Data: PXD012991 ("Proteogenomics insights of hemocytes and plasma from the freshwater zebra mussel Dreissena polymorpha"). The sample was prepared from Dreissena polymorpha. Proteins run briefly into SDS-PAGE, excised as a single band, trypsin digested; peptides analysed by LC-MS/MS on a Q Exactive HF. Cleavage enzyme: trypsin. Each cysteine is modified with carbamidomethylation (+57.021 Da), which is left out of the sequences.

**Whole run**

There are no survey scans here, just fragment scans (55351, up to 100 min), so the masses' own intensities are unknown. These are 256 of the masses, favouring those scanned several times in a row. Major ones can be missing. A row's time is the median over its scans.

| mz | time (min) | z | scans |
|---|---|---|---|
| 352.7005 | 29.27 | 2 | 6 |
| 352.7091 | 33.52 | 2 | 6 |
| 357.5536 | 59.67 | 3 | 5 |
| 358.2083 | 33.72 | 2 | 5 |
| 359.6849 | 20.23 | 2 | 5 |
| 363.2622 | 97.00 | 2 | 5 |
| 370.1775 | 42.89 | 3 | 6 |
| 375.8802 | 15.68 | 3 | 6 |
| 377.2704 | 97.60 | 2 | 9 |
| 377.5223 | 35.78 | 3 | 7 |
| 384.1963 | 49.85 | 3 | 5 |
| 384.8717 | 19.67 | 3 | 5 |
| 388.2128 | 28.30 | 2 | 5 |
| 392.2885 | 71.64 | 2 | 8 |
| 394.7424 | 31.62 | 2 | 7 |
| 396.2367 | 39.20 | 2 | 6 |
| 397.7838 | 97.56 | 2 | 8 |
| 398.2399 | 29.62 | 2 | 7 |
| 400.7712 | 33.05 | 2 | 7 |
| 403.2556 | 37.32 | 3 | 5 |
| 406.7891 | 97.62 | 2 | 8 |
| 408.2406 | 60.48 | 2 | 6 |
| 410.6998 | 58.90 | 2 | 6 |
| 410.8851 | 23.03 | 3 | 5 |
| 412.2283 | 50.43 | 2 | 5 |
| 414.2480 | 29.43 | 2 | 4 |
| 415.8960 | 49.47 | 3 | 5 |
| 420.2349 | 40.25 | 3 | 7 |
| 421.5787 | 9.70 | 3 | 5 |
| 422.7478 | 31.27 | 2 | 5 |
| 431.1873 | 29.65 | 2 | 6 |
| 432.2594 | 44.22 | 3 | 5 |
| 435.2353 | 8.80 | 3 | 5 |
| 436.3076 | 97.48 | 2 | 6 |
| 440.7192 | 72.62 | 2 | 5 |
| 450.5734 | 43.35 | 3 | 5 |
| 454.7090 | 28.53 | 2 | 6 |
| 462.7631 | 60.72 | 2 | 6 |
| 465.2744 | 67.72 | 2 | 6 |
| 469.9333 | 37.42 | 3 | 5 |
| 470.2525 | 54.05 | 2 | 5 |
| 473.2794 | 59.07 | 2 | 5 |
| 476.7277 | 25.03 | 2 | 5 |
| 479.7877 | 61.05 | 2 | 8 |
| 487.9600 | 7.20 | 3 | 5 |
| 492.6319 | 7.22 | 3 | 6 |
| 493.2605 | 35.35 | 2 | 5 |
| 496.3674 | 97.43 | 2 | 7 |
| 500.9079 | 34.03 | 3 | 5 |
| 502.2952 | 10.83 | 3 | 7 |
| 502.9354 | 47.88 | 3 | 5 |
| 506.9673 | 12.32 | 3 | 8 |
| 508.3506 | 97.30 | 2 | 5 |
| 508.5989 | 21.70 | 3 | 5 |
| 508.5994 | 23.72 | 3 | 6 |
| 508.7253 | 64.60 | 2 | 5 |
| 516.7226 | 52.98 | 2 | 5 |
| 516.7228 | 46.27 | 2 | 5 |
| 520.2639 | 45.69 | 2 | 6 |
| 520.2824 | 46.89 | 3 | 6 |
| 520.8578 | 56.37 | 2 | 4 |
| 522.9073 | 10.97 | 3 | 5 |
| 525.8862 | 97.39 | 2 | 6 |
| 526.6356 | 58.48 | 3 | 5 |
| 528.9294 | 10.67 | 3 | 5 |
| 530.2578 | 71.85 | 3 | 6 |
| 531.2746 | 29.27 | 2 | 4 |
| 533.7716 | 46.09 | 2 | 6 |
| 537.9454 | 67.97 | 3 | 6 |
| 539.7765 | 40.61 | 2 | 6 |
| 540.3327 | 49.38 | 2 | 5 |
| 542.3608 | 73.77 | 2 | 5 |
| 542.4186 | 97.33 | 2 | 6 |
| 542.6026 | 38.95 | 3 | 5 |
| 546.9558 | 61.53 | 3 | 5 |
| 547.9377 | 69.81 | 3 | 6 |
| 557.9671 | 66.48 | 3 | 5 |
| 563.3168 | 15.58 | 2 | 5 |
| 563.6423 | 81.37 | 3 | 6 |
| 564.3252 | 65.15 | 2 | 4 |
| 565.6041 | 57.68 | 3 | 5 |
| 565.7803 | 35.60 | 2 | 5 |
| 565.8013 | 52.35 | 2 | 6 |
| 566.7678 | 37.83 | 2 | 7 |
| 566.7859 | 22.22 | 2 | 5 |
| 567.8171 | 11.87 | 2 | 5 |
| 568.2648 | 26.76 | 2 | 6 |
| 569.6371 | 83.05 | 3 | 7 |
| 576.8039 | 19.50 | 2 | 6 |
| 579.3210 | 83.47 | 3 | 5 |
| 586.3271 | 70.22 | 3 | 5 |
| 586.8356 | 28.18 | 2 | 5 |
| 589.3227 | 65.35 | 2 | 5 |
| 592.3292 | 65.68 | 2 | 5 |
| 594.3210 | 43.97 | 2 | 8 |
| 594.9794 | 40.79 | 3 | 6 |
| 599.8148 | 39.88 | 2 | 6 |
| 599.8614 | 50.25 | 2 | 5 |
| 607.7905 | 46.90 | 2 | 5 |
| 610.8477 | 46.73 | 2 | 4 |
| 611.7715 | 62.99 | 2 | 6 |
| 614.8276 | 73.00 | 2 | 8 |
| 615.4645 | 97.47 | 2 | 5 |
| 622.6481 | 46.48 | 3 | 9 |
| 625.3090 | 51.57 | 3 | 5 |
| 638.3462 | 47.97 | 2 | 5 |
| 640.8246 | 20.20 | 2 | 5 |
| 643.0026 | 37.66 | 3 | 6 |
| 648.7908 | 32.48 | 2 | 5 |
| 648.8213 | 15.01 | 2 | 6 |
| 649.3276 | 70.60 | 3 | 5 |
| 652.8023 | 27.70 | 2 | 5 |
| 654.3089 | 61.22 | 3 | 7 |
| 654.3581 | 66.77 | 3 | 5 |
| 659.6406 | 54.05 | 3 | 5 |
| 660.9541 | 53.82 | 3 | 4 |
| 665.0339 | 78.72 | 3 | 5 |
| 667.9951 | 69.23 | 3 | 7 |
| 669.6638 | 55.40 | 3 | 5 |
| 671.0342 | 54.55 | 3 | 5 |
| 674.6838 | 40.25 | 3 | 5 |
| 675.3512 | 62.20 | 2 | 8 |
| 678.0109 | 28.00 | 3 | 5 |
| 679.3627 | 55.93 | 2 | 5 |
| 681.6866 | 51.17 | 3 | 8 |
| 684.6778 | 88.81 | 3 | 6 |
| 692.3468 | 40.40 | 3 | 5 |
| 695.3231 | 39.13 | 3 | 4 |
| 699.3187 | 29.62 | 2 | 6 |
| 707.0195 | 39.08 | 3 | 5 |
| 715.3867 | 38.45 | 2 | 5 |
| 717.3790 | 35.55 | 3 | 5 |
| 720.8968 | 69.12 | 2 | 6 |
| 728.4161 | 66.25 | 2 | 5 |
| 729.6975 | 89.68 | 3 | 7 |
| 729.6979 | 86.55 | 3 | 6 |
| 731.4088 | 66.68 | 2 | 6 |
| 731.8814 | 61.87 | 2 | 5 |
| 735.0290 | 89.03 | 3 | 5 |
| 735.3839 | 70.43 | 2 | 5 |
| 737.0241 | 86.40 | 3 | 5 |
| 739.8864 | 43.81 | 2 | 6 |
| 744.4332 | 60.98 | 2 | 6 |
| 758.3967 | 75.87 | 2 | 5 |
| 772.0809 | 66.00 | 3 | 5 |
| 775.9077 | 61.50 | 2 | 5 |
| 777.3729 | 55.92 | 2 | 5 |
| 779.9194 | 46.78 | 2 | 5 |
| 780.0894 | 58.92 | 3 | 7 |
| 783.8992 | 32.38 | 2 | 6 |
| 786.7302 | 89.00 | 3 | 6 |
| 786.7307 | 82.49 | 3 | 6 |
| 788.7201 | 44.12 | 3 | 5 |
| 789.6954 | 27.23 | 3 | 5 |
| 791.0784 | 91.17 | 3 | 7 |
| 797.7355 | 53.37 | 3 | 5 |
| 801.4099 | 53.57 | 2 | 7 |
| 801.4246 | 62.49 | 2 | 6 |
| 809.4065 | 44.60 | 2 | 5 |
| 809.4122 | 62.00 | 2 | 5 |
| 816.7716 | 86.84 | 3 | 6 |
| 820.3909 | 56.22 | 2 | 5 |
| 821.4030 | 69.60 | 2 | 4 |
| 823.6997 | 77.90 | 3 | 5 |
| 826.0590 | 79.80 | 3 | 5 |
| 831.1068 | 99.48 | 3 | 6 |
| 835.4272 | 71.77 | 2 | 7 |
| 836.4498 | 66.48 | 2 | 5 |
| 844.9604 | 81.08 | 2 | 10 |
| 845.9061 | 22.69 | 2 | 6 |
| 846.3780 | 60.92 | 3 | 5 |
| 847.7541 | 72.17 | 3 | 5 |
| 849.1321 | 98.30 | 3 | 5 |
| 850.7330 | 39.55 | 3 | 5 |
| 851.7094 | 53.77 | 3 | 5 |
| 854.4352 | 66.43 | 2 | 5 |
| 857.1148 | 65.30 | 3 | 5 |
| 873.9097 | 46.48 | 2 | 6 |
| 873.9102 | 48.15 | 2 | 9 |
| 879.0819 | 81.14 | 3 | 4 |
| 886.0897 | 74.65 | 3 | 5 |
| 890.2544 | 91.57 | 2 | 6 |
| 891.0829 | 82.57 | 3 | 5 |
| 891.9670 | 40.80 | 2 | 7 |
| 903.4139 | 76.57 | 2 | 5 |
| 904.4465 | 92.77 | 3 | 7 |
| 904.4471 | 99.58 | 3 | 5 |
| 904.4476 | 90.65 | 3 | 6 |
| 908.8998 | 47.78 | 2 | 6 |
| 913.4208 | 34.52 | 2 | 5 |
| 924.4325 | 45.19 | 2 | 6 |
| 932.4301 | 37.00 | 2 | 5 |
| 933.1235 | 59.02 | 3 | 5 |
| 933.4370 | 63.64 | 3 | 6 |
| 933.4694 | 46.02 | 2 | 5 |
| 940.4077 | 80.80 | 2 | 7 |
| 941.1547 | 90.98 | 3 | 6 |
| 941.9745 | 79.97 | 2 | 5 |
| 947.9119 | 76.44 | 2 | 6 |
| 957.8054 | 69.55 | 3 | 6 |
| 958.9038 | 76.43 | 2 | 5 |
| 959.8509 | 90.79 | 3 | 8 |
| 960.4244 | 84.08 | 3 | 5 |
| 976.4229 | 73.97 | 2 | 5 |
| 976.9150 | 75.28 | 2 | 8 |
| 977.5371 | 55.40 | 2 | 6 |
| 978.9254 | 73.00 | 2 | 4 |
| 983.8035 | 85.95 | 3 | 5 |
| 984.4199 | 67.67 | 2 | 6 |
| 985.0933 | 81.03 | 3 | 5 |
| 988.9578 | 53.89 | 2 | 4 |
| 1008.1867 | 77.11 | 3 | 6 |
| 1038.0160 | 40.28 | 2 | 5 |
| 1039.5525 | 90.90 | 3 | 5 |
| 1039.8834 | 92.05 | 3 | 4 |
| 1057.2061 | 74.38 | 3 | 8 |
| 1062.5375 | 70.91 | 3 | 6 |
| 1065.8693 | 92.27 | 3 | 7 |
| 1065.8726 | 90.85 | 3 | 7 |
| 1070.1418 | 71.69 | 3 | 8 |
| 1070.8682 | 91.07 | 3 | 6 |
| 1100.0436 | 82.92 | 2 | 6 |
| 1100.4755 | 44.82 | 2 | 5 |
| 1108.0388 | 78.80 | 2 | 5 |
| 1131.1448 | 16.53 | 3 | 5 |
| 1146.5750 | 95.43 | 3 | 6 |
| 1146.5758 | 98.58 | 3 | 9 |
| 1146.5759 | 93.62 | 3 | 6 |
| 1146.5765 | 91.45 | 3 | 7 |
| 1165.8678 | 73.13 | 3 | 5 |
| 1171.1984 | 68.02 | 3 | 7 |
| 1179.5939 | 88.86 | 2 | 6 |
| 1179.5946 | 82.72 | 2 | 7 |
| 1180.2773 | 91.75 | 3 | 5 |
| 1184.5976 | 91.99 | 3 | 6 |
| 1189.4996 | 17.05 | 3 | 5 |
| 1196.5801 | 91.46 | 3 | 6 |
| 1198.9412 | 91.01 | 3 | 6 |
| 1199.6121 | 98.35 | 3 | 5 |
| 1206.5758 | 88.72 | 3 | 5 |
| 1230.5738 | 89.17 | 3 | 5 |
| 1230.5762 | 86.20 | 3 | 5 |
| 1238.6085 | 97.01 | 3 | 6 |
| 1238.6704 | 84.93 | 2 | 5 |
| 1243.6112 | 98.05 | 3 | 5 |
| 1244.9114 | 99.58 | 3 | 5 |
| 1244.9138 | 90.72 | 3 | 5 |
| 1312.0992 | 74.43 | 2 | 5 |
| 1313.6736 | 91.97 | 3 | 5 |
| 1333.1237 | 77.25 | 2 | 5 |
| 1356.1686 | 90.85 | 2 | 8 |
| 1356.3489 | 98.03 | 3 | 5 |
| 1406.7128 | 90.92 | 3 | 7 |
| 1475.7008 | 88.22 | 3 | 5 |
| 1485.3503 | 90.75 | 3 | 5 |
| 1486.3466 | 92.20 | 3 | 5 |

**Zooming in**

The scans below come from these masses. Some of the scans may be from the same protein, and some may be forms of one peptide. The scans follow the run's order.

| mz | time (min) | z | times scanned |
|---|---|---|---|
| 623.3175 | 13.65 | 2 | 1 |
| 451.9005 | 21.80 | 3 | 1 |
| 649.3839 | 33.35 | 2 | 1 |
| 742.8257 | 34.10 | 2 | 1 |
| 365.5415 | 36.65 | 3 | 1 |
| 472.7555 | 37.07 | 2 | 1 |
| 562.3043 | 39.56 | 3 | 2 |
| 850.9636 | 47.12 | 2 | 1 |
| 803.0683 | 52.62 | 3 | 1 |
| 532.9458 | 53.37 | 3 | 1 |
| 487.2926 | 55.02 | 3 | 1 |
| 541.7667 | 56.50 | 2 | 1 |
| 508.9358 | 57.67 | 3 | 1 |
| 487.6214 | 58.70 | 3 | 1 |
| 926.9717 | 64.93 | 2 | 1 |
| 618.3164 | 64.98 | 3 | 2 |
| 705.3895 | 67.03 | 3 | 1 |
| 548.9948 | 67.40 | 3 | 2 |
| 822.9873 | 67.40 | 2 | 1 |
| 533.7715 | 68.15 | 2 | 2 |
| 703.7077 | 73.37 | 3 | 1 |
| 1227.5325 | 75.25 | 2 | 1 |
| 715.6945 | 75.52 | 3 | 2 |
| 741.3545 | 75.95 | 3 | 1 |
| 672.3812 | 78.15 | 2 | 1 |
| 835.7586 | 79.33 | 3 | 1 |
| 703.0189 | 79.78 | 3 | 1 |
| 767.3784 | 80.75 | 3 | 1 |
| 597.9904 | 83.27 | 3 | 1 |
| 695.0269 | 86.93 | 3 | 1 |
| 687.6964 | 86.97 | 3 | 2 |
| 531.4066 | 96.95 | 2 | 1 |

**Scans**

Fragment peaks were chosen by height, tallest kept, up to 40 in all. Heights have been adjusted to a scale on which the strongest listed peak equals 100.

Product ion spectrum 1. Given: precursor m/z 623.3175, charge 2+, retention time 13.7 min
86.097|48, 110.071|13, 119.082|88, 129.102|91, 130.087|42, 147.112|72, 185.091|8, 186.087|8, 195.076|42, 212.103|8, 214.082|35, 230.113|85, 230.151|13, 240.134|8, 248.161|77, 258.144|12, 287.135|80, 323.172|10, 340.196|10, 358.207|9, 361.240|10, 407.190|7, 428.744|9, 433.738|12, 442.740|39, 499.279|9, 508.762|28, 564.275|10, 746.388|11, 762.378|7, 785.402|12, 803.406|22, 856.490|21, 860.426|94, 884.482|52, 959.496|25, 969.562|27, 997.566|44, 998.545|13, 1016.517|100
Fragment ions: 1016.517 is y10, 860.426 is y8, 129.102 is y1-H2O, 230.113 is b2, 287.135 is b3, 147.112 is y1, 130.087 is y1-NH3, 508.762 is y10++, 959.496 is y9, 803.406 is y7, 785.402 is y7-H2O, 258.144 is y2-H2O, 746.388 is y6, 340.196 is internal PNK, 564.275 is y11-NH3++, 212.103 is b2-H2O, 186.087 is internal QG, 407.190 is y3
Hits:
  TQGVGGPNKMEK: 0.99

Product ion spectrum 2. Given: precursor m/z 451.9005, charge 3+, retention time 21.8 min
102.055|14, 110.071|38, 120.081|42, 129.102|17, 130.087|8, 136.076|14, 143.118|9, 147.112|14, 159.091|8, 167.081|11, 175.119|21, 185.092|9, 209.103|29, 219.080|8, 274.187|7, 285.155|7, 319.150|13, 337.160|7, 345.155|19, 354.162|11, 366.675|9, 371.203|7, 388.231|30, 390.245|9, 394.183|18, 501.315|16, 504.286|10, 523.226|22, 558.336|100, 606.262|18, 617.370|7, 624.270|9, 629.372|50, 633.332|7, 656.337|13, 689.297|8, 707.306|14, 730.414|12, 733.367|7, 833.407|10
Fragment ions: 558.336 is y5, 629.372 is y6, 110.071 is Imm-H, 388.231 is y3, 209.103 is b2, 523.226 is b5, 175.119 is y1, 394.183 is b4, 606.262 is b6-H2O, 501.315 is y4, 102.055 is Imm-E, 707.306 is b7-H2O, 319.150 is b3-H2O, 730.414 is y7, 354.162 is b7-H2O++, 624.270 is b6, 285.155 is internal GIN, 337.160 is b3, 371.203 is y3-NH3, 274.187 is y2
Hits:
  HAQGETTAGINVR: 0.99

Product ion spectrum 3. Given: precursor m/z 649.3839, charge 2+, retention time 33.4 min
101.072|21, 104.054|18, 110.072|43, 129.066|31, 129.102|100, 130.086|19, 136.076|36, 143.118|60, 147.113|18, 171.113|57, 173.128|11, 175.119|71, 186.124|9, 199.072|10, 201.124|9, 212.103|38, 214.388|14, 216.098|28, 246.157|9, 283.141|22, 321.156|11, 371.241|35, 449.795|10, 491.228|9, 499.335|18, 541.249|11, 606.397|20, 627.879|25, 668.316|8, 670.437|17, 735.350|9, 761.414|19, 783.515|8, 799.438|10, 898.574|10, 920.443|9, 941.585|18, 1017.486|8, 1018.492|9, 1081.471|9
Fragment ions: 175.119 is y1, 143.118 is a2, 171.113 is b2, 371.241 is y3, 941.585 is y8, 499.335 is y4, 670.437 is y5, 799.438 is b8, 783.515 is y6
Hits:
  GLADGTIK[Carbamyl]KPVR: 0.90

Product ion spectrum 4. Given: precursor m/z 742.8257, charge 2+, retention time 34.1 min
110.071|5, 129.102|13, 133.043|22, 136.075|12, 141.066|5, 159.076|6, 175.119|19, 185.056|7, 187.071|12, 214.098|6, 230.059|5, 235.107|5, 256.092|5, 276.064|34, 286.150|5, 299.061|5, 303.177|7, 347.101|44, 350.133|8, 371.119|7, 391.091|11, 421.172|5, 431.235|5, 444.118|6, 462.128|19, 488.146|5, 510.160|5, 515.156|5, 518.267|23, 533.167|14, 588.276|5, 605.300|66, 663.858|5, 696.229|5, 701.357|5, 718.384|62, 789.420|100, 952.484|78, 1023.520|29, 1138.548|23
Fragment ions: 789.420 is y7, 952.484 is y8, 605.300 is y5, 718.384 is y6, 347.101 is b3, 276.064 is internal DC, 1023.520 is y9, 1138.548 is y10, 518.267 is y4, 133.043 is Imm-C(cam), 462.128 is b4, 175.119 is y1, 533.167 is b5, 136.075 is Imm-Y, 187.071 is b2, 391.091 is internal DCD, 350.133 is internal DAY, 303.177 is y2, 444.118 is b4-H2O, 159.076 is a2, 235.107 is internal AY, 515.156 is b5-H2O, 696.229 is b6, 431.235 is y3, 286.150 is y2-NH3, 421.172 is internal DAYA, 701.357 is y6-NH3, 588.276 is y5-NH3
Hits:
  ADCDAYALSSQQR: 0.99

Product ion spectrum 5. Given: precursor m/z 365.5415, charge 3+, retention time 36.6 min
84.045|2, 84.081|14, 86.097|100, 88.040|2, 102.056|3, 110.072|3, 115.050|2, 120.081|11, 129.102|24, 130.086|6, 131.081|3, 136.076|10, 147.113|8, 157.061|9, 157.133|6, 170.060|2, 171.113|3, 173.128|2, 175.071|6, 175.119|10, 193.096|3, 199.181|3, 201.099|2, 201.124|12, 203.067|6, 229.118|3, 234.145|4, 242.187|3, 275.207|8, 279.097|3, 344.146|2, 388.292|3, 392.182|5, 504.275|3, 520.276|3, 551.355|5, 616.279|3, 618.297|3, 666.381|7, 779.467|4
Fragment ions: 86.097 is Imm-L/I, 129.102 is y1-H2O, 84.081 is Imm-K-NH3, 201.124 is b2, 136.076 is Imm-Y, 275.207 is y2, 147.113 is y1, 666.381 is y5, 130.086 is y1-NH3, 203.067 is internal SD, 175.071 is internal SD-CO, 551.355 is y4, 392.182 is internal LDY, 779.467 is y6, 229.118 is internal DL, 279.097 is internal DY, 242.187 is internal IK, 520.276 is internal DYIK, 388.292 is y3, 88.040 is Imm-D, 173.128 is a2, 344.146 is internal DLD
Hits:
  ISDLDYIKK: 0.99

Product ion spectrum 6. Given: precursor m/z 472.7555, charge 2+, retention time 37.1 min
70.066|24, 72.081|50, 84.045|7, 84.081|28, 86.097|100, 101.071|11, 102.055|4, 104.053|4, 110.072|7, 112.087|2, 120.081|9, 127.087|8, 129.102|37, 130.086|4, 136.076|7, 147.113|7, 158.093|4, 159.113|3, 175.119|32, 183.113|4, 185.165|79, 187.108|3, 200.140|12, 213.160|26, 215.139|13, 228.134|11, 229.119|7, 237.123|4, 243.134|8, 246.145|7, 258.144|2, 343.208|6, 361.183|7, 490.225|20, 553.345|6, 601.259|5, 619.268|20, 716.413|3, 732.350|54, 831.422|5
Fragment ions: 86.097 is Imm-L/I, 185.165 is a2, 732.350 is y6, 72.081 is Imm-V, 175.119 is y1, 213.160 is b2, 490.225 is y4, 619.268 is y5, 215.139 is internal LE-CO, 243.134 is internal LE, 84.045 is Imm-E-H2O, 361.183 is y3, 601.259 is y5-H2O, 831.422 is y7, 102.055 is Imm-E, 158.093 is y1-NH3, 112.087 is Imm-R-NH3
Hits:
  LVLEEADR: 0.99

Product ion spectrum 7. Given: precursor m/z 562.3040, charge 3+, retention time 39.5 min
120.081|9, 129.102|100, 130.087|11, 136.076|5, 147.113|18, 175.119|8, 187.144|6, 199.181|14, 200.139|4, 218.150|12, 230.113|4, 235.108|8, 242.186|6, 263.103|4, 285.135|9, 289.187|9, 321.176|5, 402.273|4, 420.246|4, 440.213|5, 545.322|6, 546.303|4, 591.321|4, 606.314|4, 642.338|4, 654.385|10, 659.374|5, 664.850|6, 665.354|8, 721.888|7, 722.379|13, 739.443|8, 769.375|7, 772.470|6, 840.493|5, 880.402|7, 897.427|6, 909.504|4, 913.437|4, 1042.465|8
Fragment ions: 129.102 is y1-H2O, 147.113 is y1, 722.379 is y13++, 218.150 is y2, 130.087 is y1-NH3, 120.081 is Imm-F, 289.187 is y3, 665.354 is y12++ isotope, 772.470 is y7, 664.850 is y12++, 242.186 is b2, 659.374 is y6, 591.321 is b5, 642.338 is y6-NH3, 909.504 is y8, 402.273 is y4, 913.437 is b8, 200.139 is y2-H2O
Hits:
  LKDFSANHLQEIAAK: 0.99
Likely interfering peptide: LIQYADVSSK (2+, m/z 562.30): 321.176 is y3, 420.246 is y4, 606.314 is y6, 769.375 is y7, 897.427 is y8

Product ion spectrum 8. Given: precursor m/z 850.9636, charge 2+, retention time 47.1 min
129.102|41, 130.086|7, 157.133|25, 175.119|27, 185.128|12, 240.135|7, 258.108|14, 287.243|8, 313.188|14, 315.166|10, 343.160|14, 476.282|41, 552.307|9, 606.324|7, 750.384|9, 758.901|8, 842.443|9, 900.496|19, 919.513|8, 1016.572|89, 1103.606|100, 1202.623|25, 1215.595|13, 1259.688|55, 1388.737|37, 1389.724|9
Fragment ions: 1103.606 is y10, 1016.572 is y9, 1259.688 is y12, 476.282 is y4, 1388.737 is y13, 175.119 is y1, 157.133 is a2, 313.188 is b3, 258.108 is internal QE, 185.128 is b2, 552.307 is y10++, 750.384 is y14-NH3++, 842.443 is parent-NH3++, 758.901 is y14++, 919.513 is y8
Hits:
  ALQEGVSPSKLDSLTR: 0.99

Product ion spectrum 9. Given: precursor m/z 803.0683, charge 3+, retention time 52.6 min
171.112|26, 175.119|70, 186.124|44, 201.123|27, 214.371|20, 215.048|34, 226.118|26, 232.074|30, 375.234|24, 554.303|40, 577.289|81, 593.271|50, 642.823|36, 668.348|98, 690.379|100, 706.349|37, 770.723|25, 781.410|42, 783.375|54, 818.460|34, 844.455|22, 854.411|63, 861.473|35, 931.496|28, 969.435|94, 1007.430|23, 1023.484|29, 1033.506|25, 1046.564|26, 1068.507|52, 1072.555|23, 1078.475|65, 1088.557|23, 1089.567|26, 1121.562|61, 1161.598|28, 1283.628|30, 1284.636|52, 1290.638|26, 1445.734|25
Fragment ions: 593.271 is y5, 706.349 is y6, 232.074 is b2, 1161.598 is y10, 1445.734 is y13, 1033.506 is y9
Hits:
  ACGGSIQTSVGNLKNNVLGTCQK with an M+1 precursor: 0.85

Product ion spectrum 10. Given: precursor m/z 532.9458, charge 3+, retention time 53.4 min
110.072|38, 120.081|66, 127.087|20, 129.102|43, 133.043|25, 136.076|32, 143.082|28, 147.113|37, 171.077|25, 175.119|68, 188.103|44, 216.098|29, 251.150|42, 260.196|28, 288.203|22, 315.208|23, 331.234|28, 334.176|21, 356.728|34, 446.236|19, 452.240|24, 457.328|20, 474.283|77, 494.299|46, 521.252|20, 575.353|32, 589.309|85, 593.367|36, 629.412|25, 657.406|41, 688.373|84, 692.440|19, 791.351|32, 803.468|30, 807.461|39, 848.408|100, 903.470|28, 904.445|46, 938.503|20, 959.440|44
Fragment ions: 175.119 is y1, 904.445 is y8, 110.072 is Imm-H, 791.351 is y7, 521.252 is y9++, 446.236 is y4
Hits:
  ETLVLHLTEDEAAR: 0.90

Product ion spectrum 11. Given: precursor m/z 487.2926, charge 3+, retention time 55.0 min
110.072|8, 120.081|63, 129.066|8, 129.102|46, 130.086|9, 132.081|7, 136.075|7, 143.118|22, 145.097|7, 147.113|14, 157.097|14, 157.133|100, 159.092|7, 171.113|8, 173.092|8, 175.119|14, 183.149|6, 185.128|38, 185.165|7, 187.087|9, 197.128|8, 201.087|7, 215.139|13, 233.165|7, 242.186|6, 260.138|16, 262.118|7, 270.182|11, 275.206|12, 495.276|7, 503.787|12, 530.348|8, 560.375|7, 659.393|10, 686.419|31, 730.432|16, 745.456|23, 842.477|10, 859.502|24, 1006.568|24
Fragment ions: 157.133 is a2, 120.081 is Imm-F, 129.102 is y1-H2O, 185.128 is b2, 859.502 is y8, 1006.568 is y9, 745.456 is y7, 143.118 is internal GL-CO, 730.432 is parent++, 147.113 is y1, 157.097 is internal VG, 275.206 is y2, 503.787 is y9++, 270.182 is internal LVG, 842.477 is y8-NH3, 130.086 is y1-NH3, 173.092 is internal TA, 171.113 is internal GL, 495.276 is y9-NH3++, 262.118 is internal FN, 560.375 is y5, 145.097 is internal TA-CO, 242.186 is internal LK
Hits:
  ALVGLFNGQTALKK: 0.99

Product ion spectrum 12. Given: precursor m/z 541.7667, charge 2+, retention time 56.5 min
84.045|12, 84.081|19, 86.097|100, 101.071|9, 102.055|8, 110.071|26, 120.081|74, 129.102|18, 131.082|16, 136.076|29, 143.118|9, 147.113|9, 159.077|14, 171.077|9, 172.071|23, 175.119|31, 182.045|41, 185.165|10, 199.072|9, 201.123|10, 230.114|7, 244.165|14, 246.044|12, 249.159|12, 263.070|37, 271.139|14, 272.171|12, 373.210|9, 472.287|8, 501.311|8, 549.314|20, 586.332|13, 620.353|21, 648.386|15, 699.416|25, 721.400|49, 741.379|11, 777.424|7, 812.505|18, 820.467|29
Fragment ions: 86.097 is Imm-L/I, 120.081 is Imm-F, 721.400 is y7, 263.070 is b2, 175.119 is y1, 820.467 is y8, 620.353 is y6, 549.314 is y5, 201.123 is internal VT, 199.072 is b2-CH4SO, 230.114 is internal TAG
Hits:
  DM[Oxidation]VTAGFLGR: 0.99

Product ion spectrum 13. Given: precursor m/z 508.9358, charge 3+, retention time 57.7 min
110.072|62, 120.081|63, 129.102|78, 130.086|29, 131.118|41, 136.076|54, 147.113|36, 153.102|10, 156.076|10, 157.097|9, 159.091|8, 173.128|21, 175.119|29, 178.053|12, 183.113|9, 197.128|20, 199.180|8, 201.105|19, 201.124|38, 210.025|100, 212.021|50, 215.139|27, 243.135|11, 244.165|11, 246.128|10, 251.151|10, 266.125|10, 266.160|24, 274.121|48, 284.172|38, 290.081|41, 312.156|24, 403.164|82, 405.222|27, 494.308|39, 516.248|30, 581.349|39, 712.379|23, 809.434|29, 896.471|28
Fragment ions: 403.164 is b3, 129.102 is y1-H2O, 110.072 is Imm-H, 274.121 is b2, 290.081 is internal CE, 494.308 is y4, 201.124 is internal IS, 284.172 is y2, 147.113 is y1, 516.248 is b4, 809.434 is y7, 130.086 is y1-NH3, 896.471 is y8, 215.139 is internal EL-CO, 405.222 is y7++, 266.160 is y2-H2O, 712.379 is y6, 173.128 is internal IS-CO, 243.135 is internal EL, 251.151 is internal LH, 246.128 is a2, 183.113 is internal IS-H2O
Hits:
  LCELISPMSPLHK: 0.99

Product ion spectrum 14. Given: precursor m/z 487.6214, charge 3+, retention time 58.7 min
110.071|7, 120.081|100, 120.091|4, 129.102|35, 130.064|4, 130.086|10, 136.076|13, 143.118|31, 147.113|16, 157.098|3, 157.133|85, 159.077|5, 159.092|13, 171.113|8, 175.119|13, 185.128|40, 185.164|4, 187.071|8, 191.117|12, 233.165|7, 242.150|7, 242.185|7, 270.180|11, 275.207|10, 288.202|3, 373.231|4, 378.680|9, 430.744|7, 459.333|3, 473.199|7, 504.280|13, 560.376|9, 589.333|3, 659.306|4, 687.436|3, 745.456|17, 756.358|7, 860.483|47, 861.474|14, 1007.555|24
Against scan 11, the neutral mass is about 0.99 Da heavier. The peaks in common include that scan's b2, y1, y2, y5 and y7. Shifted by that mass, divided by the ion's charge: scan 11's y8 to 860.483, y9 to 1007.555, y9++ to 504.280.
Fragment ions: 120.081 is Imm-F, 157.133 is a2, 860.483 is y8, 185.128 is b2, 129.102 is y1-H2O, 143.118 is internal GL-CO, 1007.555 is y9, 745.456 is y7, 147.113 is y1, 504.280 is y9++, 270.180 is internal LVG, 275.207 is y2, 130.086 is y1-NH3, 560.376 is y5, 171.113 is internal GL, 430.744 is y8++, 242.185 is internal LK, 373.231 is y7++, 459.333 is y4, 157.098 is internal VG, 589.333 is y11++
Hits:
  ALVGLFN[Deamidated]GQTALKK: 0.99

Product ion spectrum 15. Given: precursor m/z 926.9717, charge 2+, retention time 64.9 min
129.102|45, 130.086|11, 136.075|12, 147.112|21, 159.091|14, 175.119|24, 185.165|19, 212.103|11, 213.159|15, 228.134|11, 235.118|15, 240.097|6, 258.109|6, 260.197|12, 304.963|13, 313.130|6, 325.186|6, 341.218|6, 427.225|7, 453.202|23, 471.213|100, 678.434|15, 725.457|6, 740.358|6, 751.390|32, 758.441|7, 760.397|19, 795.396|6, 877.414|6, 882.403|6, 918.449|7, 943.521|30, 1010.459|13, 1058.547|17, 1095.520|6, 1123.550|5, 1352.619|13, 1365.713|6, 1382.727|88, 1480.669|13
Fragment ions: 471.213 is b3, 1382.727 is y13, 129.102 is y1-H2O, 751.390 is y14-H2O++, 943.521 is y9, 453.202 is b3-H2O, 147.112 is y1, 760.397 is y14++, 1058.547 is y10, 235.118 is internal HP, 159.091 is Imm-W, 1480.669 is b13, 260.197 is y2, 130.086 is y1-NH3, 212.103 is internal PN, 228.134 is internal NI, 758.441 is y7, 795.396 is b6, 1365.713 is y13-NH3, 258.109 is internal EQ, 325.186 is internal PNI, 240.097 is internal EQ-H2O
Hits:
  WFHPNIDGQGAEQLLK: 0.99

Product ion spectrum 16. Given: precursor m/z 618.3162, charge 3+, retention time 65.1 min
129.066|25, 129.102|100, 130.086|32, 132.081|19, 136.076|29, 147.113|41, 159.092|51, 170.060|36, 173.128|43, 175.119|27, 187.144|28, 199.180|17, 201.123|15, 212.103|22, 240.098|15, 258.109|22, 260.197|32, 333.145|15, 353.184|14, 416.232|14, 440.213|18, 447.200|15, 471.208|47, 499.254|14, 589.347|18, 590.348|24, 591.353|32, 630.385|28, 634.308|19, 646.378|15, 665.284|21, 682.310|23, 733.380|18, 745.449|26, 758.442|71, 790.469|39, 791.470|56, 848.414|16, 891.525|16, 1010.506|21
The same neutral mass as scan 15, at another charge and at about the same time. Recurring here: that scan's y1, y2 and y7.
Fragment ions: 129.102 is y1-H2O, 758.442 is y7, 159.092 is Imm-W, 147.113 is y1, 260.197 is y2, 130.086 is y1-NH3, 630.385 is y5, 187.144 is y3++, 682.310 is b5, 258.109 is internal GAE, 665.284 is b5-NH3, 440.213 is internal PNID, 447.200 is b7-NH3++, 333.145 is b5-NH3++, 240.098 is internal GAE-H2O
Hits:
  WFHPNIDGQGAEQLLK: 0.90

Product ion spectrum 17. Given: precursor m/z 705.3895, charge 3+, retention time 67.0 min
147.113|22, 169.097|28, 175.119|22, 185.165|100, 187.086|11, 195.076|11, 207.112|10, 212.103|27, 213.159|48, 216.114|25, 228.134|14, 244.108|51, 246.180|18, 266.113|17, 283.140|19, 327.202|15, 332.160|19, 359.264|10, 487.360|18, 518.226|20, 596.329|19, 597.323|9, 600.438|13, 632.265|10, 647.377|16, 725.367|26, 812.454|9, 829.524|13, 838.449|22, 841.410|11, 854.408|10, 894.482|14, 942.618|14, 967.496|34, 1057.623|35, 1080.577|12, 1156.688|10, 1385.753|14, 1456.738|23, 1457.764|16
Fragment ions: 185.165 is a2, 213.159 is b2, 1057.623 is y9, 147.113 is y1, 518.226 is internal PAYAD, 283.140 is internal NPA, 332.160 is internal PAY, 487.360 is y4, 246.180 is y2, 327.202 is b3, 1385.753 is y12, 894.482 is y16++, 600.438 is y5, 829.524 is y7, 359.264 is y3, 1156.688 is y10, 632.265 is internal PAYADN
Hits:
  VINPAYADNVDLNDIKIVK: 0.99

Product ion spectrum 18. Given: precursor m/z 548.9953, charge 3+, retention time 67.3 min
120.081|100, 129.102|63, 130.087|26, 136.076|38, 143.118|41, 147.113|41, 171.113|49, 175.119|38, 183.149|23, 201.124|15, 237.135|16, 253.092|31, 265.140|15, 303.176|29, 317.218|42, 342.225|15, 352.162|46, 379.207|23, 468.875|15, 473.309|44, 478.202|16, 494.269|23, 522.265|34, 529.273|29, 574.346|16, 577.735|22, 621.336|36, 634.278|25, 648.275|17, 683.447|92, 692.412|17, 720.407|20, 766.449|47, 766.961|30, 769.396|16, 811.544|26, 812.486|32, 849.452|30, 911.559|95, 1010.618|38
Fragment ions: 911.559 is y9, 683.447 is y7, 129.102 is y1-H2O, 171.113 is b2, 766.449 is y15++, 352.162 is internal VDH, 473.309 is y5, 317.218 is y3, 143.118 is a2, 147.113 is y1, 1010.618 is y10, 812.486 is y8, 253.092 is internal DH, 130.087 is y1-NH3, 237.135 is internal HV, 574.346 is y11++, 342.225 is y7++
Hits:
  IGLVDHVVEPIGVGIK: 0.99

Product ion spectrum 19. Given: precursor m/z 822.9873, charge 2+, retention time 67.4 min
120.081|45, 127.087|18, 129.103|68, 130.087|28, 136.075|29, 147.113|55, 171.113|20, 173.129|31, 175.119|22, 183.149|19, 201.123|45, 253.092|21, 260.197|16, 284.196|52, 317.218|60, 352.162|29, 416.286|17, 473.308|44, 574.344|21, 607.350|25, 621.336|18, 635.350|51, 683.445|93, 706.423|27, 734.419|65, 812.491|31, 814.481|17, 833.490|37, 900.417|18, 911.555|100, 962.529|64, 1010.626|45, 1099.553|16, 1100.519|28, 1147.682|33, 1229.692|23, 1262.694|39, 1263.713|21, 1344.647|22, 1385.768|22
The same neutral mass as scan 18, at another charge and at about the same time. Shared peaks include scan 18's y1, y3, y5, y7, y8, y9, y10 and y11++.
Fragment ions: 911.555 is y9, 683.445 is y7, 129.103 is y1-H2O, 734.419 is b7, 962.529 is b9, 317.218 is y3, 147.113 is y1, 284.196 is b3, 635.350 is b6, 1010.626 is y10, 473.308 is y5, 833.490 is b8, 1147.682 is y11, 812.491 is y8, 352.162 is internal VDH, 130.087 is y1-NH3, 706.423 is a7, 1229.692 is b12, 1385.768 is b14, 253.092 is internal DH, 574.344 is y11++, 171.113 is b2, 814.481 is parent-NH3++, 416.286 is y4, 260.197 is y2
Hits:
  IGLVDHVVEPIGVGIK: 0.99

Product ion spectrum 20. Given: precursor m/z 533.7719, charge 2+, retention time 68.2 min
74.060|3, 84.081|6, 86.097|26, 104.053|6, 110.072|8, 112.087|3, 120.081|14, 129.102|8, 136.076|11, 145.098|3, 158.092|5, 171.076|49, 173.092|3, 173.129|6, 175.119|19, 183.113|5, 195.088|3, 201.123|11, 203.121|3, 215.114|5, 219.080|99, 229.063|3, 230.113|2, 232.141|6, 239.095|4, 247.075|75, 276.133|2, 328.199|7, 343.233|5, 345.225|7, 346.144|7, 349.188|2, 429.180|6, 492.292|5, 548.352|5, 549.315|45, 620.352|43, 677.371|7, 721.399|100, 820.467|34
Relative to scan 12, the neutral mass is about 15.99 Da lighter. Recurring here: that scan's y1, y5, y6, y7 and y8. Shifted by that mass: scan 12's b2 to 247.075.
Fragment ions: 721.399 is y7, 219.080 is a2, 247.075 is b2, 549.315 is y5, 620.352 is y6, 820.467 is y8, 86.097 is Imm-L/I, 175.119 is y1, 120.081 is Imm-F, 201.123 is internal VT, 345.225 is y3, 328.199 is y3-NH3, 346.144 is b3, 232.141 is y2, 104.053 is Imm-M, 173.129 is internal VT-CO, 429.180 is b4-H2O, 158.092 is y1-NH3, 183.113 is internal VT-H2O, 215.114 is y2-NH3, 492.292 is y4, 145.098 is internal TA-CO, 173.092 is internal TA, 112.087 is Imm-R-NH3, 229.063 is b2-H2O, 74.060 is Imm-T, 230.113 is internal TAG, 276.133 is internal AGF
Hits:
  DMVTAGFLGR: 0.99

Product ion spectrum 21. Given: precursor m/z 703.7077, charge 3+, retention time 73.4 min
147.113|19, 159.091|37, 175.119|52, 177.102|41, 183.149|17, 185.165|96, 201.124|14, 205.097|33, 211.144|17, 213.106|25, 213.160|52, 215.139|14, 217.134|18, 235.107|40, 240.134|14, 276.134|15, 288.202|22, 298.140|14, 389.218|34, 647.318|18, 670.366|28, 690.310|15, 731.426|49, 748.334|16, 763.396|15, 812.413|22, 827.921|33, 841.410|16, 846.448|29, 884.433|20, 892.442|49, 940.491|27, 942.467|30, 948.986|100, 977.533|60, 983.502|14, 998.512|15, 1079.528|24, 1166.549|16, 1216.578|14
Fragment ions: 948.986 is y16++, 185.165 is a2, 213.160 is b2, 175.119 is y1, 731.426 is y6, 892.442 is y15++, 827.921 is y14++, 846.448 is y7, 670.366 is y11++, 288.202 is y2, 998.512 is y17++, 763.396 is y13++, 983.502 is y8, 201.124 is internal SL
Hits:
  LVLEEADRSLHDALCVIR: 0.99

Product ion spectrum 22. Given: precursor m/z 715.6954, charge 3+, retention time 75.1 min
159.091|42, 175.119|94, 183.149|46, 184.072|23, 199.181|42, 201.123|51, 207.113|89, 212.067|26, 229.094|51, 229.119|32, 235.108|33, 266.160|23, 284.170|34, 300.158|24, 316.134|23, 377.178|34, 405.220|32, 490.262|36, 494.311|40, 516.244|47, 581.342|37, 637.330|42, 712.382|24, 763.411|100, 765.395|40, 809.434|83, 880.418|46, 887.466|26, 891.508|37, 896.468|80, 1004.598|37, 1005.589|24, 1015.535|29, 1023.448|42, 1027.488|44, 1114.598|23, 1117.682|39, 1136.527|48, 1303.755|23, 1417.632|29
Against scan 13, this peptide measures about 620.28 Da heavier. Recurring here: that scan's y2, y4, y6, y7, y7++ and y8. Shifted by that mass: that scan's b3 to 1023.448 (b8 here), b4 to 1136.527 (b9 here).
Fragment ions: 207.113 is a2, 809.434 is y7, 896.468 is y8, 1136.527 is b9, 1023.448 is b8, 494.311 is y4, 581.342 is y5, 284.170 is y2, 235.108 is b2, 405.220 is y7++, 712.382 is y6, 266.160 is y2-H2O, 316.134 is internal SPM
Hits:
  SFEEKLCELISPMSPLHK: 0.99

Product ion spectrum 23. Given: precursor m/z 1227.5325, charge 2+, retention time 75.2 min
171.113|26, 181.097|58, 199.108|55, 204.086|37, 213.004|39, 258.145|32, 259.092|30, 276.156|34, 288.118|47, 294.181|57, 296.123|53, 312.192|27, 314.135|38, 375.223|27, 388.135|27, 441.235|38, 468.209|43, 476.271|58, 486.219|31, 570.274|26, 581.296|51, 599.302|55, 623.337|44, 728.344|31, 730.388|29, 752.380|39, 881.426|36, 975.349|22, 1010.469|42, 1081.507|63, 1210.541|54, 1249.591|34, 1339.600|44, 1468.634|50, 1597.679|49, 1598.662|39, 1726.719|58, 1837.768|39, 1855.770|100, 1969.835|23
Fragment ions: 1855.770 is y15, 1081.507 is y9, 1726.719 is y14, 476.271 is y4, 181.097 is internal PT-H2O, 294.181 is internal PTI-H2O, 199.108 is internal PT, 599.302 is b6, 1210.541 is y10, 296.123 is internal DPT-H2O, 581.296 is b6-H2O, 1468.634 is y12, 1597.679 is y13, 288.118 is b3, 1339.600 is y11, 623.337 is y5, 468.209 is b5-H2O, 1010.469 is y8, 752.380 is y6, 1837.768 is y15-H2O, 314.135 is internal DPT, 441.235 is internal PTIE, 881.426 is y7, 276.156 is y2, 258.145 is y2-H2O, 486.219 is b5, 728.344 is b7, 259.092 is internal EE, 388.135 is internal EEE, 312.192 is internal PTI, 375.223 is y3, 570.274 is internal PTIEE, 171.113 is internal PT-CO
Hits:
  TADPTIEEEEEEAEEEFTVEK: 0.99

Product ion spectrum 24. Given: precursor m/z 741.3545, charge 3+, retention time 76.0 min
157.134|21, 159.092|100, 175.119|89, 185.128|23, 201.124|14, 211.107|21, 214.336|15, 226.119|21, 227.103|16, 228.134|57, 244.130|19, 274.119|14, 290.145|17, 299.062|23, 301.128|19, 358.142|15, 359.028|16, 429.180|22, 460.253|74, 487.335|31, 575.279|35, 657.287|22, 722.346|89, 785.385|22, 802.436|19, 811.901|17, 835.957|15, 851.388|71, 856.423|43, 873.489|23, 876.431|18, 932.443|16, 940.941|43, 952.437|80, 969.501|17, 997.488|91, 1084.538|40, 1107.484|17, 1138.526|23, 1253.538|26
Fragment ions: 159.092 is Imm-W, 175.119 is y1, 722.346 is y6, 952.437 is y8, 460.253 is y4, 851.388 is y7, 856.423 is b8, 1084.538 is b10, 575.279 is y5, 1253.538 is y10, 185.128 is b2, 1138.526 is y9, 785.385 is b7, 657.287 is internal PEMAID, 429.180 is internal PEMA, 157.134 is a2, 244.130 is internal DK, 969.501 is b9, 290.145 is y2, 227.103 is internal PE, 358.142 is internal PEM
Hits:
  LADKPEMAIDWTEFDAVDR: 0.99

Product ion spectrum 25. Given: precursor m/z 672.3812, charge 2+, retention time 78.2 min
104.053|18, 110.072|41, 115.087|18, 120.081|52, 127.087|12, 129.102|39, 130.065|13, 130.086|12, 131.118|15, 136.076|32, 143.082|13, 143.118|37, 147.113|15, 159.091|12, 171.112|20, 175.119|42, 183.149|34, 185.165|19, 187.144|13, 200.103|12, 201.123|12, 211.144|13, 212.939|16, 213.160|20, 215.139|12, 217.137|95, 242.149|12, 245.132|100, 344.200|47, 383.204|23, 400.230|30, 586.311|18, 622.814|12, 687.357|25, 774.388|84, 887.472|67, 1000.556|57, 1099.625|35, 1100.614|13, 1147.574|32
Fragment ions: 245.132 is b2, 217.137 is a2, 774.388 is y6, 887.472 is y7, 1000.556 is y8, 344.200 is b3, 175.119 is y1, 1099.625 is y9, 400.230 is y3, 687.357 is y5, 383.204 is y3-NH3, 213.160 is internal LV, 185.165 is internal LV-CO, 104.053 is Imm-M, 586.311 is y4, 159.091 is Imm-W, 201.123 is internal LS
Hits:
  MLVLLSTWPQR: 0.99

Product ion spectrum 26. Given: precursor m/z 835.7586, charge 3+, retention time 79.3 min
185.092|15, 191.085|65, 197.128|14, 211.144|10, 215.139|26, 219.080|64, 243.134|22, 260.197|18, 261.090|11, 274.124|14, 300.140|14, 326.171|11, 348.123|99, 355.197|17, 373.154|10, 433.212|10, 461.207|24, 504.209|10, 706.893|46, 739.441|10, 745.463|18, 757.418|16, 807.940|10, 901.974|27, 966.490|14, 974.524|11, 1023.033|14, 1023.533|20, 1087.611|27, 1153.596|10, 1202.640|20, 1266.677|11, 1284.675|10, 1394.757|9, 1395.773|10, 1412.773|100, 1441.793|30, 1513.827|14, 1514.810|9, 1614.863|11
Fragment ions: 1412.773 is y12, 348.123 is b3, 191.085 is a2, 219.080 is b2, 706.893 is y12++, 1087.611 is y9, 901.974 is y16++, 215.139 is internal EI-CO, 461.207 is b4, 243.134 is internal EI, 1202.640 is y10, 1023.533 is y18++ isotope, 260.197 is y2, 745.463 is y6, 757.418 is y13++, 1023.033 is y18++, 1513.827 is y13, 966.490 is y17++, 326.171 is internal PLD, 1614.863 is y14, 261.090 is internal ME, 974.524 is y8, 433.212 is a4, 807.940 is y14++, 211.144 is internal PL, 1394.757 is y12-H2O
Hits:
  SMEILEGMTTPLDLNDRESLLK: 0.99

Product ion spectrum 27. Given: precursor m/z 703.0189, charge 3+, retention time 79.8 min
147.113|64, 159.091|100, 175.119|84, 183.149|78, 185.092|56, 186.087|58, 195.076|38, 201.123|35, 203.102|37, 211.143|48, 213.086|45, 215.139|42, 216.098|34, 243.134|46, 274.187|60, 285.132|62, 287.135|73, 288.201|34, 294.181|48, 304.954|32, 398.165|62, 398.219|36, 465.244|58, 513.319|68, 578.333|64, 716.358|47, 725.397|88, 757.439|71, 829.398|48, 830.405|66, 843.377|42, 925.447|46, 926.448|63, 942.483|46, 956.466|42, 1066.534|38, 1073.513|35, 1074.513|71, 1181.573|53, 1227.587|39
Fragment ions: 725.397 is y6, 287.135 is internal TGQ, 147.113 is y1, 578.333 is y5, 398.165 is b4-H2O, 465.244 is y4, 1181.573 is y10, 294.181 is y2, 716.358 is y12++, 213.086 is b2-H2O, 1227.587 is b11-H2O, 1066.534 is y9, 203.102 is a2, 398.219 is internal LFH
Hits:
  ETGQLFHIDFGHFLGNFK: 0.90

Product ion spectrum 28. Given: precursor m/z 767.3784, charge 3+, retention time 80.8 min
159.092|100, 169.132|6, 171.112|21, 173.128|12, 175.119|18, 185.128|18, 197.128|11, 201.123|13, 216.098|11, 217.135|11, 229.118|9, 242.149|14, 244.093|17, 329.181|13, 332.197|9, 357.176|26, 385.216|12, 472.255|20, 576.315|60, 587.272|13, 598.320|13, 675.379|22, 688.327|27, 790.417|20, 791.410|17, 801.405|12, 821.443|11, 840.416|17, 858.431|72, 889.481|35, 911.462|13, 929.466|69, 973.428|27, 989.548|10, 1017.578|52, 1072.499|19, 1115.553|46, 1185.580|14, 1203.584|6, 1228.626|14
Fragment ions: 159.092 is Imm-W, 858.431 is y8, 929.466 is y9, 1115.553 is y10, 688.327 is y6, 973.428 is b9, 357.176 is b4, 171.112 is b2, 472.255 is y4, 1072.499 is b10, 840.416 is y8-H2O, 244.093 is internal GAD, 1228.626 is y11, 1185.580 is b11, 242.149 is b3, 598.320 is b6, 329.181 is a4, 911.462 is y9-H2O, 201.123 is internal DL-CO, 587.272 is y5, 385.216 is y3, 801.405 is y7, 229.118 is internal DL
Hits:
  LGADLQMEDVLWAGLTDSHTK: 0.99

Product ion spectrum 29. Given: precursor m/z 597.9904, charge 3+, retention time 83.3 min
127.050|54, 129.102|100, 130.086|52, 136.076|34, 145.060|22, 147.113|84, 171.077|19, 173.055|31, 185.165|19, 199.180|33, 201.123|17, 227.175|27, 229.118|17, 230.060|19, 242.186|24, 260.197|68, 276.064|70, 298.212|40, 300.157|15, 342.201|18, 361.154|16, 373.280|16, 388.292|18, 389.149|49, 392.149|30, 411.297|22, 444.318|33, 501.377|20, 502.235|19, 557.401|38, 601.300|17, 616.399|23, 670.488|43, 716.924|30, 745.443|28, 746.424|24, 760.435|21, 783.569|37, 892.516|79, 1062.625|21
Fragment ions: 129.102 is y1-H2O, 147.113 is y1, 892.516 is y7, 276.064 is b2, 260.197 is y2, 130.086 is y1-NH3, 389.149 is b3, 199.180 is internal II-CO, 745.443 is y6, 227.175 is internal II, 242.186 is y2-H2O, 616.399 is y5, 1062.625 is y9, 501.377 is y4, 502.235 is b4, 388.292 is y3, 342.201 is internal DII, 229.118 is internal DI, 601.300 is b5, 201.123 is internal DI-CO, 361.154 is a3, 300.157 is internal VEA
Hits:
  CDIIVEAVFEDLKLK: 0.99

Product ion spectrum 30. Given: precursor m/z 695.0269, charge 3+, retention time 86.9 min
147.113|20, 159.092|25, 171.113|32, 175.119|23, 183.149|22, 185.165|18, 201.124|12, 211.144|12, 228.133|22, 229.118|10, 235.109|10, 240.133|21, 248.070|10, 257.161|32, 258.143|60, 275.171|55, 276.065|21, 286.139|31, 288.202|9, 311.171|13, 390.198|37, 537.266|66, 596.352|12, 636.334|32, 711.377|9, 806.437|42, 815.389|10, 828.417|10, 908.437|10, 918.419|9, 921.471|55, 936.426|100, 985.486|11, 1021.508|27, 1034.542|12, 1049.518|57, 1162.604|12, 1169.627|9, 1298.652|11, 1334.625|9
Fragment ions: 936.426 is b9, 537.266 is y4, 258.143 is y2-NH3, 1049.518 is b10, 275.171 is y2, 921.471 is y8, 806.437 is y7, 390.198 is y3, 636.334 is y5, 171.113 is b2, 257.161 is y2-H2O, 286.139 is internal IDG, 228.133 is b3, 147.113 is y1, 311.171 is b4-H2O, 201.124 is internal TV, 1162.604 is b11, 1034.542 is y9, 985.486 is y18++, 1298.652 is y11, 908.437 is a9, 229.118 is internal VE, 828.417 is y14++, 918.419 is b9-H2O, 1334.625 is b13
Hits:
  LGGTVEDIELIDGLVFDQK with a sodium ion in place of a proton (+21.982 Da) (unlocalised): 0.90

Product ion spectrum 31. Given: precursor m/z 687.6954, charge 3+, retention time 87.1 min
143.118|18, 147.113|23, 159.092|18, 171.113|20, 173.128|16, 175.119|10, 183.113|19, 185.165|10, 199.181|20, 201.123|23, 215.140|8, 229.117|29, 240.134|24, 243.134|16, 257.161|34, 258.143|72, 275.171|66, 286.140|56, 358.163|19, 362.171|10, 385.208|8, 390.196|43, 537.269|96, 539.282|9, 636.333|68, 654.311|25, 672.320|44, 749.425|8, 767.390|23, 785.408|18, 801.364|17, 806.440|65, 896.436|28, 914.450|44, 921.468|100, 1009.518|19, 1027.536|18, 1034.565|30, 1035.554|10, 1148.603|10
Compared with scan 30, the neutral mass is about 21.99 Da lighter. The peaks in common include scan 30's y1, y2, y3, y4, y5, y7, y8 and y9. Moved by the same mass: scan 30's b9 to 914.450, b10 to 1027.536.
Fragment ions: 921.468 is y8, 537.269 is y4, 258.143 is y2-NH3, 636.333 is y5, 275.171 is y2, 806.440 is y7, 286.140 is internal IDG, 914.450 is b9, 672.320 is b7, 390.196 is y3, 257.161 is y2-H2O, 1034.565 is y9, 229.117 is internal VE, 896.436 is b9-H2O, 654.311 is b7-H2O, 147.113 is y1, 201.123 is internal TV, 767.390 is b8-H2O, 171.113 is b2, 1009.518 is b10-H2O, 358.163 is internal EDI, 183.113 is internal TV-H2O, 1027.536 is b10, 785.408 is b8, 143.118 is a2, 243.134 is internal IE, 173.128 is internal TV-CO, 362.171 is internal VFD, 539.282 is b6-H2O, 215.140 is internal IE-CO, 749.425 is y6, 385.208 is internal DGLV
Hits:
  LGGTVEDIELIDGLVFDQK: 0.99

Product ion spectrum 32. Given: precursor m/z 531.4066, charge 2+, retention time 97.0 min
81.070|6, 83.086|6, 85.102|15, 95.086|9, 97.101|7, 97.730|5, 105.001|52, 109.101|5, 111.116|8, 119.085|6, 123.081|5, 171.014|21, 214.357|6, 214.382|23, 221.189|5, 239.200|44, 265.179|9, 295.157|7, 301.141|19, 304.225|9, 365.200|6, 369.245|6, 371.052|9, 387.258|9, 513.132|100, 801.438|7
Fragment ions: nothing assigned
Hits: no peptide assigned

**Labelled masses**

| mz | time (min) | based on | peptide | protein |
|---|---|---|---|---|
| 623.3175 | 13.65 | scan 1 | TQGVGGPNKMEK | T-complex protein 1 subunit delta (A0A9D4LKH8) |
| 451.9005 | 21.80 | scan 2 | HAQGETTAGINVR | T-complex protein 1 subunit delta (A0A9D4LKH8) |
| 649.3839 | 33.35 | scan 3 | GLADGTIK[Carbamyl]KPVR | Trifunctional enzyme subunit alpha, mitochondrial (A0A9D3Y5B5) |
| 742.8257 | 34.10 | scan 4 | ADCDAYALSSQQR | Mitochondrial 3-ketoacyl-coa thiolase (A0A9D4N0A8) |
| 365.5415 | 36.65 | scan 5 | ISDLDYIKK | Phosphatidylinositol 3-kinase (A0A9D4HFU8) |
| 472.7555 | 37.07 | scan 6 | LVLEEADR | T-complex protein 1 subunit delta (A0A9D4LKH8) |
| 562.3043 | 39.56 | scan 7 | LKDFSANHLQEIAAK | Mitochondrial 3-ketoacyl-coa thiolase (A0A9D4N0A8) |
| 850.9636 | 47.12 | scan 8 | ALQEGVSPSKLDSLTR | Trifunctional enzyme subunit alpha, mitochondrial (A0A9D3Y5B5) |
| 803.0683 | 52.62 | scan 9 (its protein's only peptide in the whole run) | ACGGSIQTSVGNLKNNVLGTCQK with an M+1 precursor | T-complex protein 1 subunit eta (A0A9D4R5W8) (rests on one peptide) |
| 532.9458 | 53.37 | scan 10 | ETLVLHLTEDEAAR | Phosphatidylinositol 3-kinase (A0A9D4HFU8) |
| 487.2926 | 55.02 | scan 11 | ALVGLFNGQTALKK | Trifunctional enzyme subunit alpha, mitochondrial (A0A9D3Y5B5) |
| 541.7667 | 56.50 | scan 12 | DM[Oxidation]VTAGFLGR | Trifunctional enzyme subunit alpha, mitochondrial (A0A9D3Y5B5) |
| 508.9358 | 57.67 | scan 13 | LCELISPMSPLHK | Phosphatidylinositol 3-kinase (A0A9D4HFU8) |
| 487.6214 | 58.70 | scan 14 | ALVGLFN[Deamidated]GQTALKK | Trifunctional enzyme subunit alpha, mitochondrial (A0A9D3Y5B5) |
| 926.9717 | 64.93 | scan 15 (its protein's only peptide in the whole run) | WFHPNIDGQGAEQLLK | protein-tyrosine-phosphatase (A0A9D4F5L8) (rests on one peptide) |
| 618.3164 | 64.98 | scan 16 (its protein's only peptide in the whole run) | WFHPNIDGQGAEQLLK | protein-tyrosine-phosphatase (A0A9D4F5L8) (rests on one peptide) |
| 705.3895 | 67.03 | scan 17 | VINPAYADNVDLNDIKIVK | T-complex protein 1 subunit delta (A0A9D4LKH8) |
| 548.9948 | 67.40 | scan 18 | IGLVDHVVEPIGVGIK | Trifunctional enzyme subunit alpha, mitochondrial (A0A9D3Y5B5) |
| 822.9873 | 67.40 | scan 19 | IGLVDHVVEPIGVGIK | Trifunctional enzyme subunit alpha, mitochondrial (A0A9D3Y5B5) |
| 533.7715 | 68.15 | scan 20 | DMVTAGFLGR | Trifunctional enzyme subunit alpha, mitochondrial (A0A9D3Y5B5) |
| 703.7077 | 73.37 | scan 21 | LVLEEADRSLHDALCVIR | T-complex protein 1 subunit delta (A0A9D4LKH8) |
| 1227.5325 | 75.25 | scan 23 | TADPTIEEEEEEAEEEFTVEK | Chromo domain-containing protein (A0A9D4S5U9) |
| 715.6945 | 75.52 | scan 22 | SFEEKLCELISPMSPLHK | Phosphatidylinositol 3-kinase (A0A9D4HFU8) |
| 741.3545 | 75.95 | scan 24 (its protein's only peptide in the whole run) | LADKPEMAIDWTEFDAVDR | Uncharacterized protein (A0A9D4QZI2) (rests on one peptide) |
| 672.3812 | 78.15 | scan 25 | MLVLLSTWPQR | Phosphatidylinositol 3-kinase (A0A9D4HFU8) |
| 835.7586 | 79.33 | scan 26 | SMEILEGMTTPLDLNDRESLLK | T-complex protein 1 subunit delta (A0A9D4LKH8) |
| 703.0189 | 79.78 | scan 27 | ETGQLFHIDFGHFLGNFK | Phosphatidylinositol 3-kinase (A0A9D4HFU8) |
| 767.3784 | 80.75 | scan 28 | LGADLQMEDVLWAGLTDSHTK | Mitochondrial 3-ketoacyl-coa thiolase (A0A9D4N0A8) |
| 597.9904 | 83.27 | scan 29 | CDIIVEAVFEDLKLK | Trifunctional enzyme subunit alpha, mitochondrial (A0A9D3Y5B5) |
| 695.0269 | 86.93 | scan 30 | LGGTVEDIELIDGLVFDQK + a sodium ion in place of a proton (+21.982 Da) (site open) | T-complex protein 1 subunit delta (A0A9D4LKH8) |
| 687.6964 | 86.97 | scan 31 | LGGTVEDIELIDGLVFDQK | T-complex protein 1 subunit delta (A0A9D4LKH8) |
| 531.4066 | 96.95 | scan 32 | unknown | - |

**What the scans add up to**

- Scans 1, 2, 6, 17, 21, 26, 30 and 31: 7 peptides of T-complex protein 1 subunit delta (DPMN_101754, A0A9D4LKH8). These scans cover residues 240-261, 290-308, 310-340, 492-509 and 580-592 of its 635 residues.
- Scans 3, 8, 11, 12, 14, 18, 19, 20 and 29: 6 peptides of Trifunctional enzyme subunit alpha, mitochondrial (DPMN_081024, A0A9D3Y5B5). These scans cover residues 218-233, 253-264, 342-355, 445-459, 565-580 and 625-634 of its 767 residues.
- Scans 4, 7 and 28: 3 peptides of Mitochondrial 3-ketoacyl-coa thiolase (DPMN_008950, A0A9D4N0A8). These scans cover residues 27-41, 141-161 and 180-192 of its 399 residues.
- Scans 5, 10, 13, 22, 25 and 27: 6 peptides of Phosphatidylinositol 3-kinase (DPMN_058202, A0A9D4HFU8). These scans cover residues 66-76, 222-239, 396-413 and 484-506 of its 533 residues.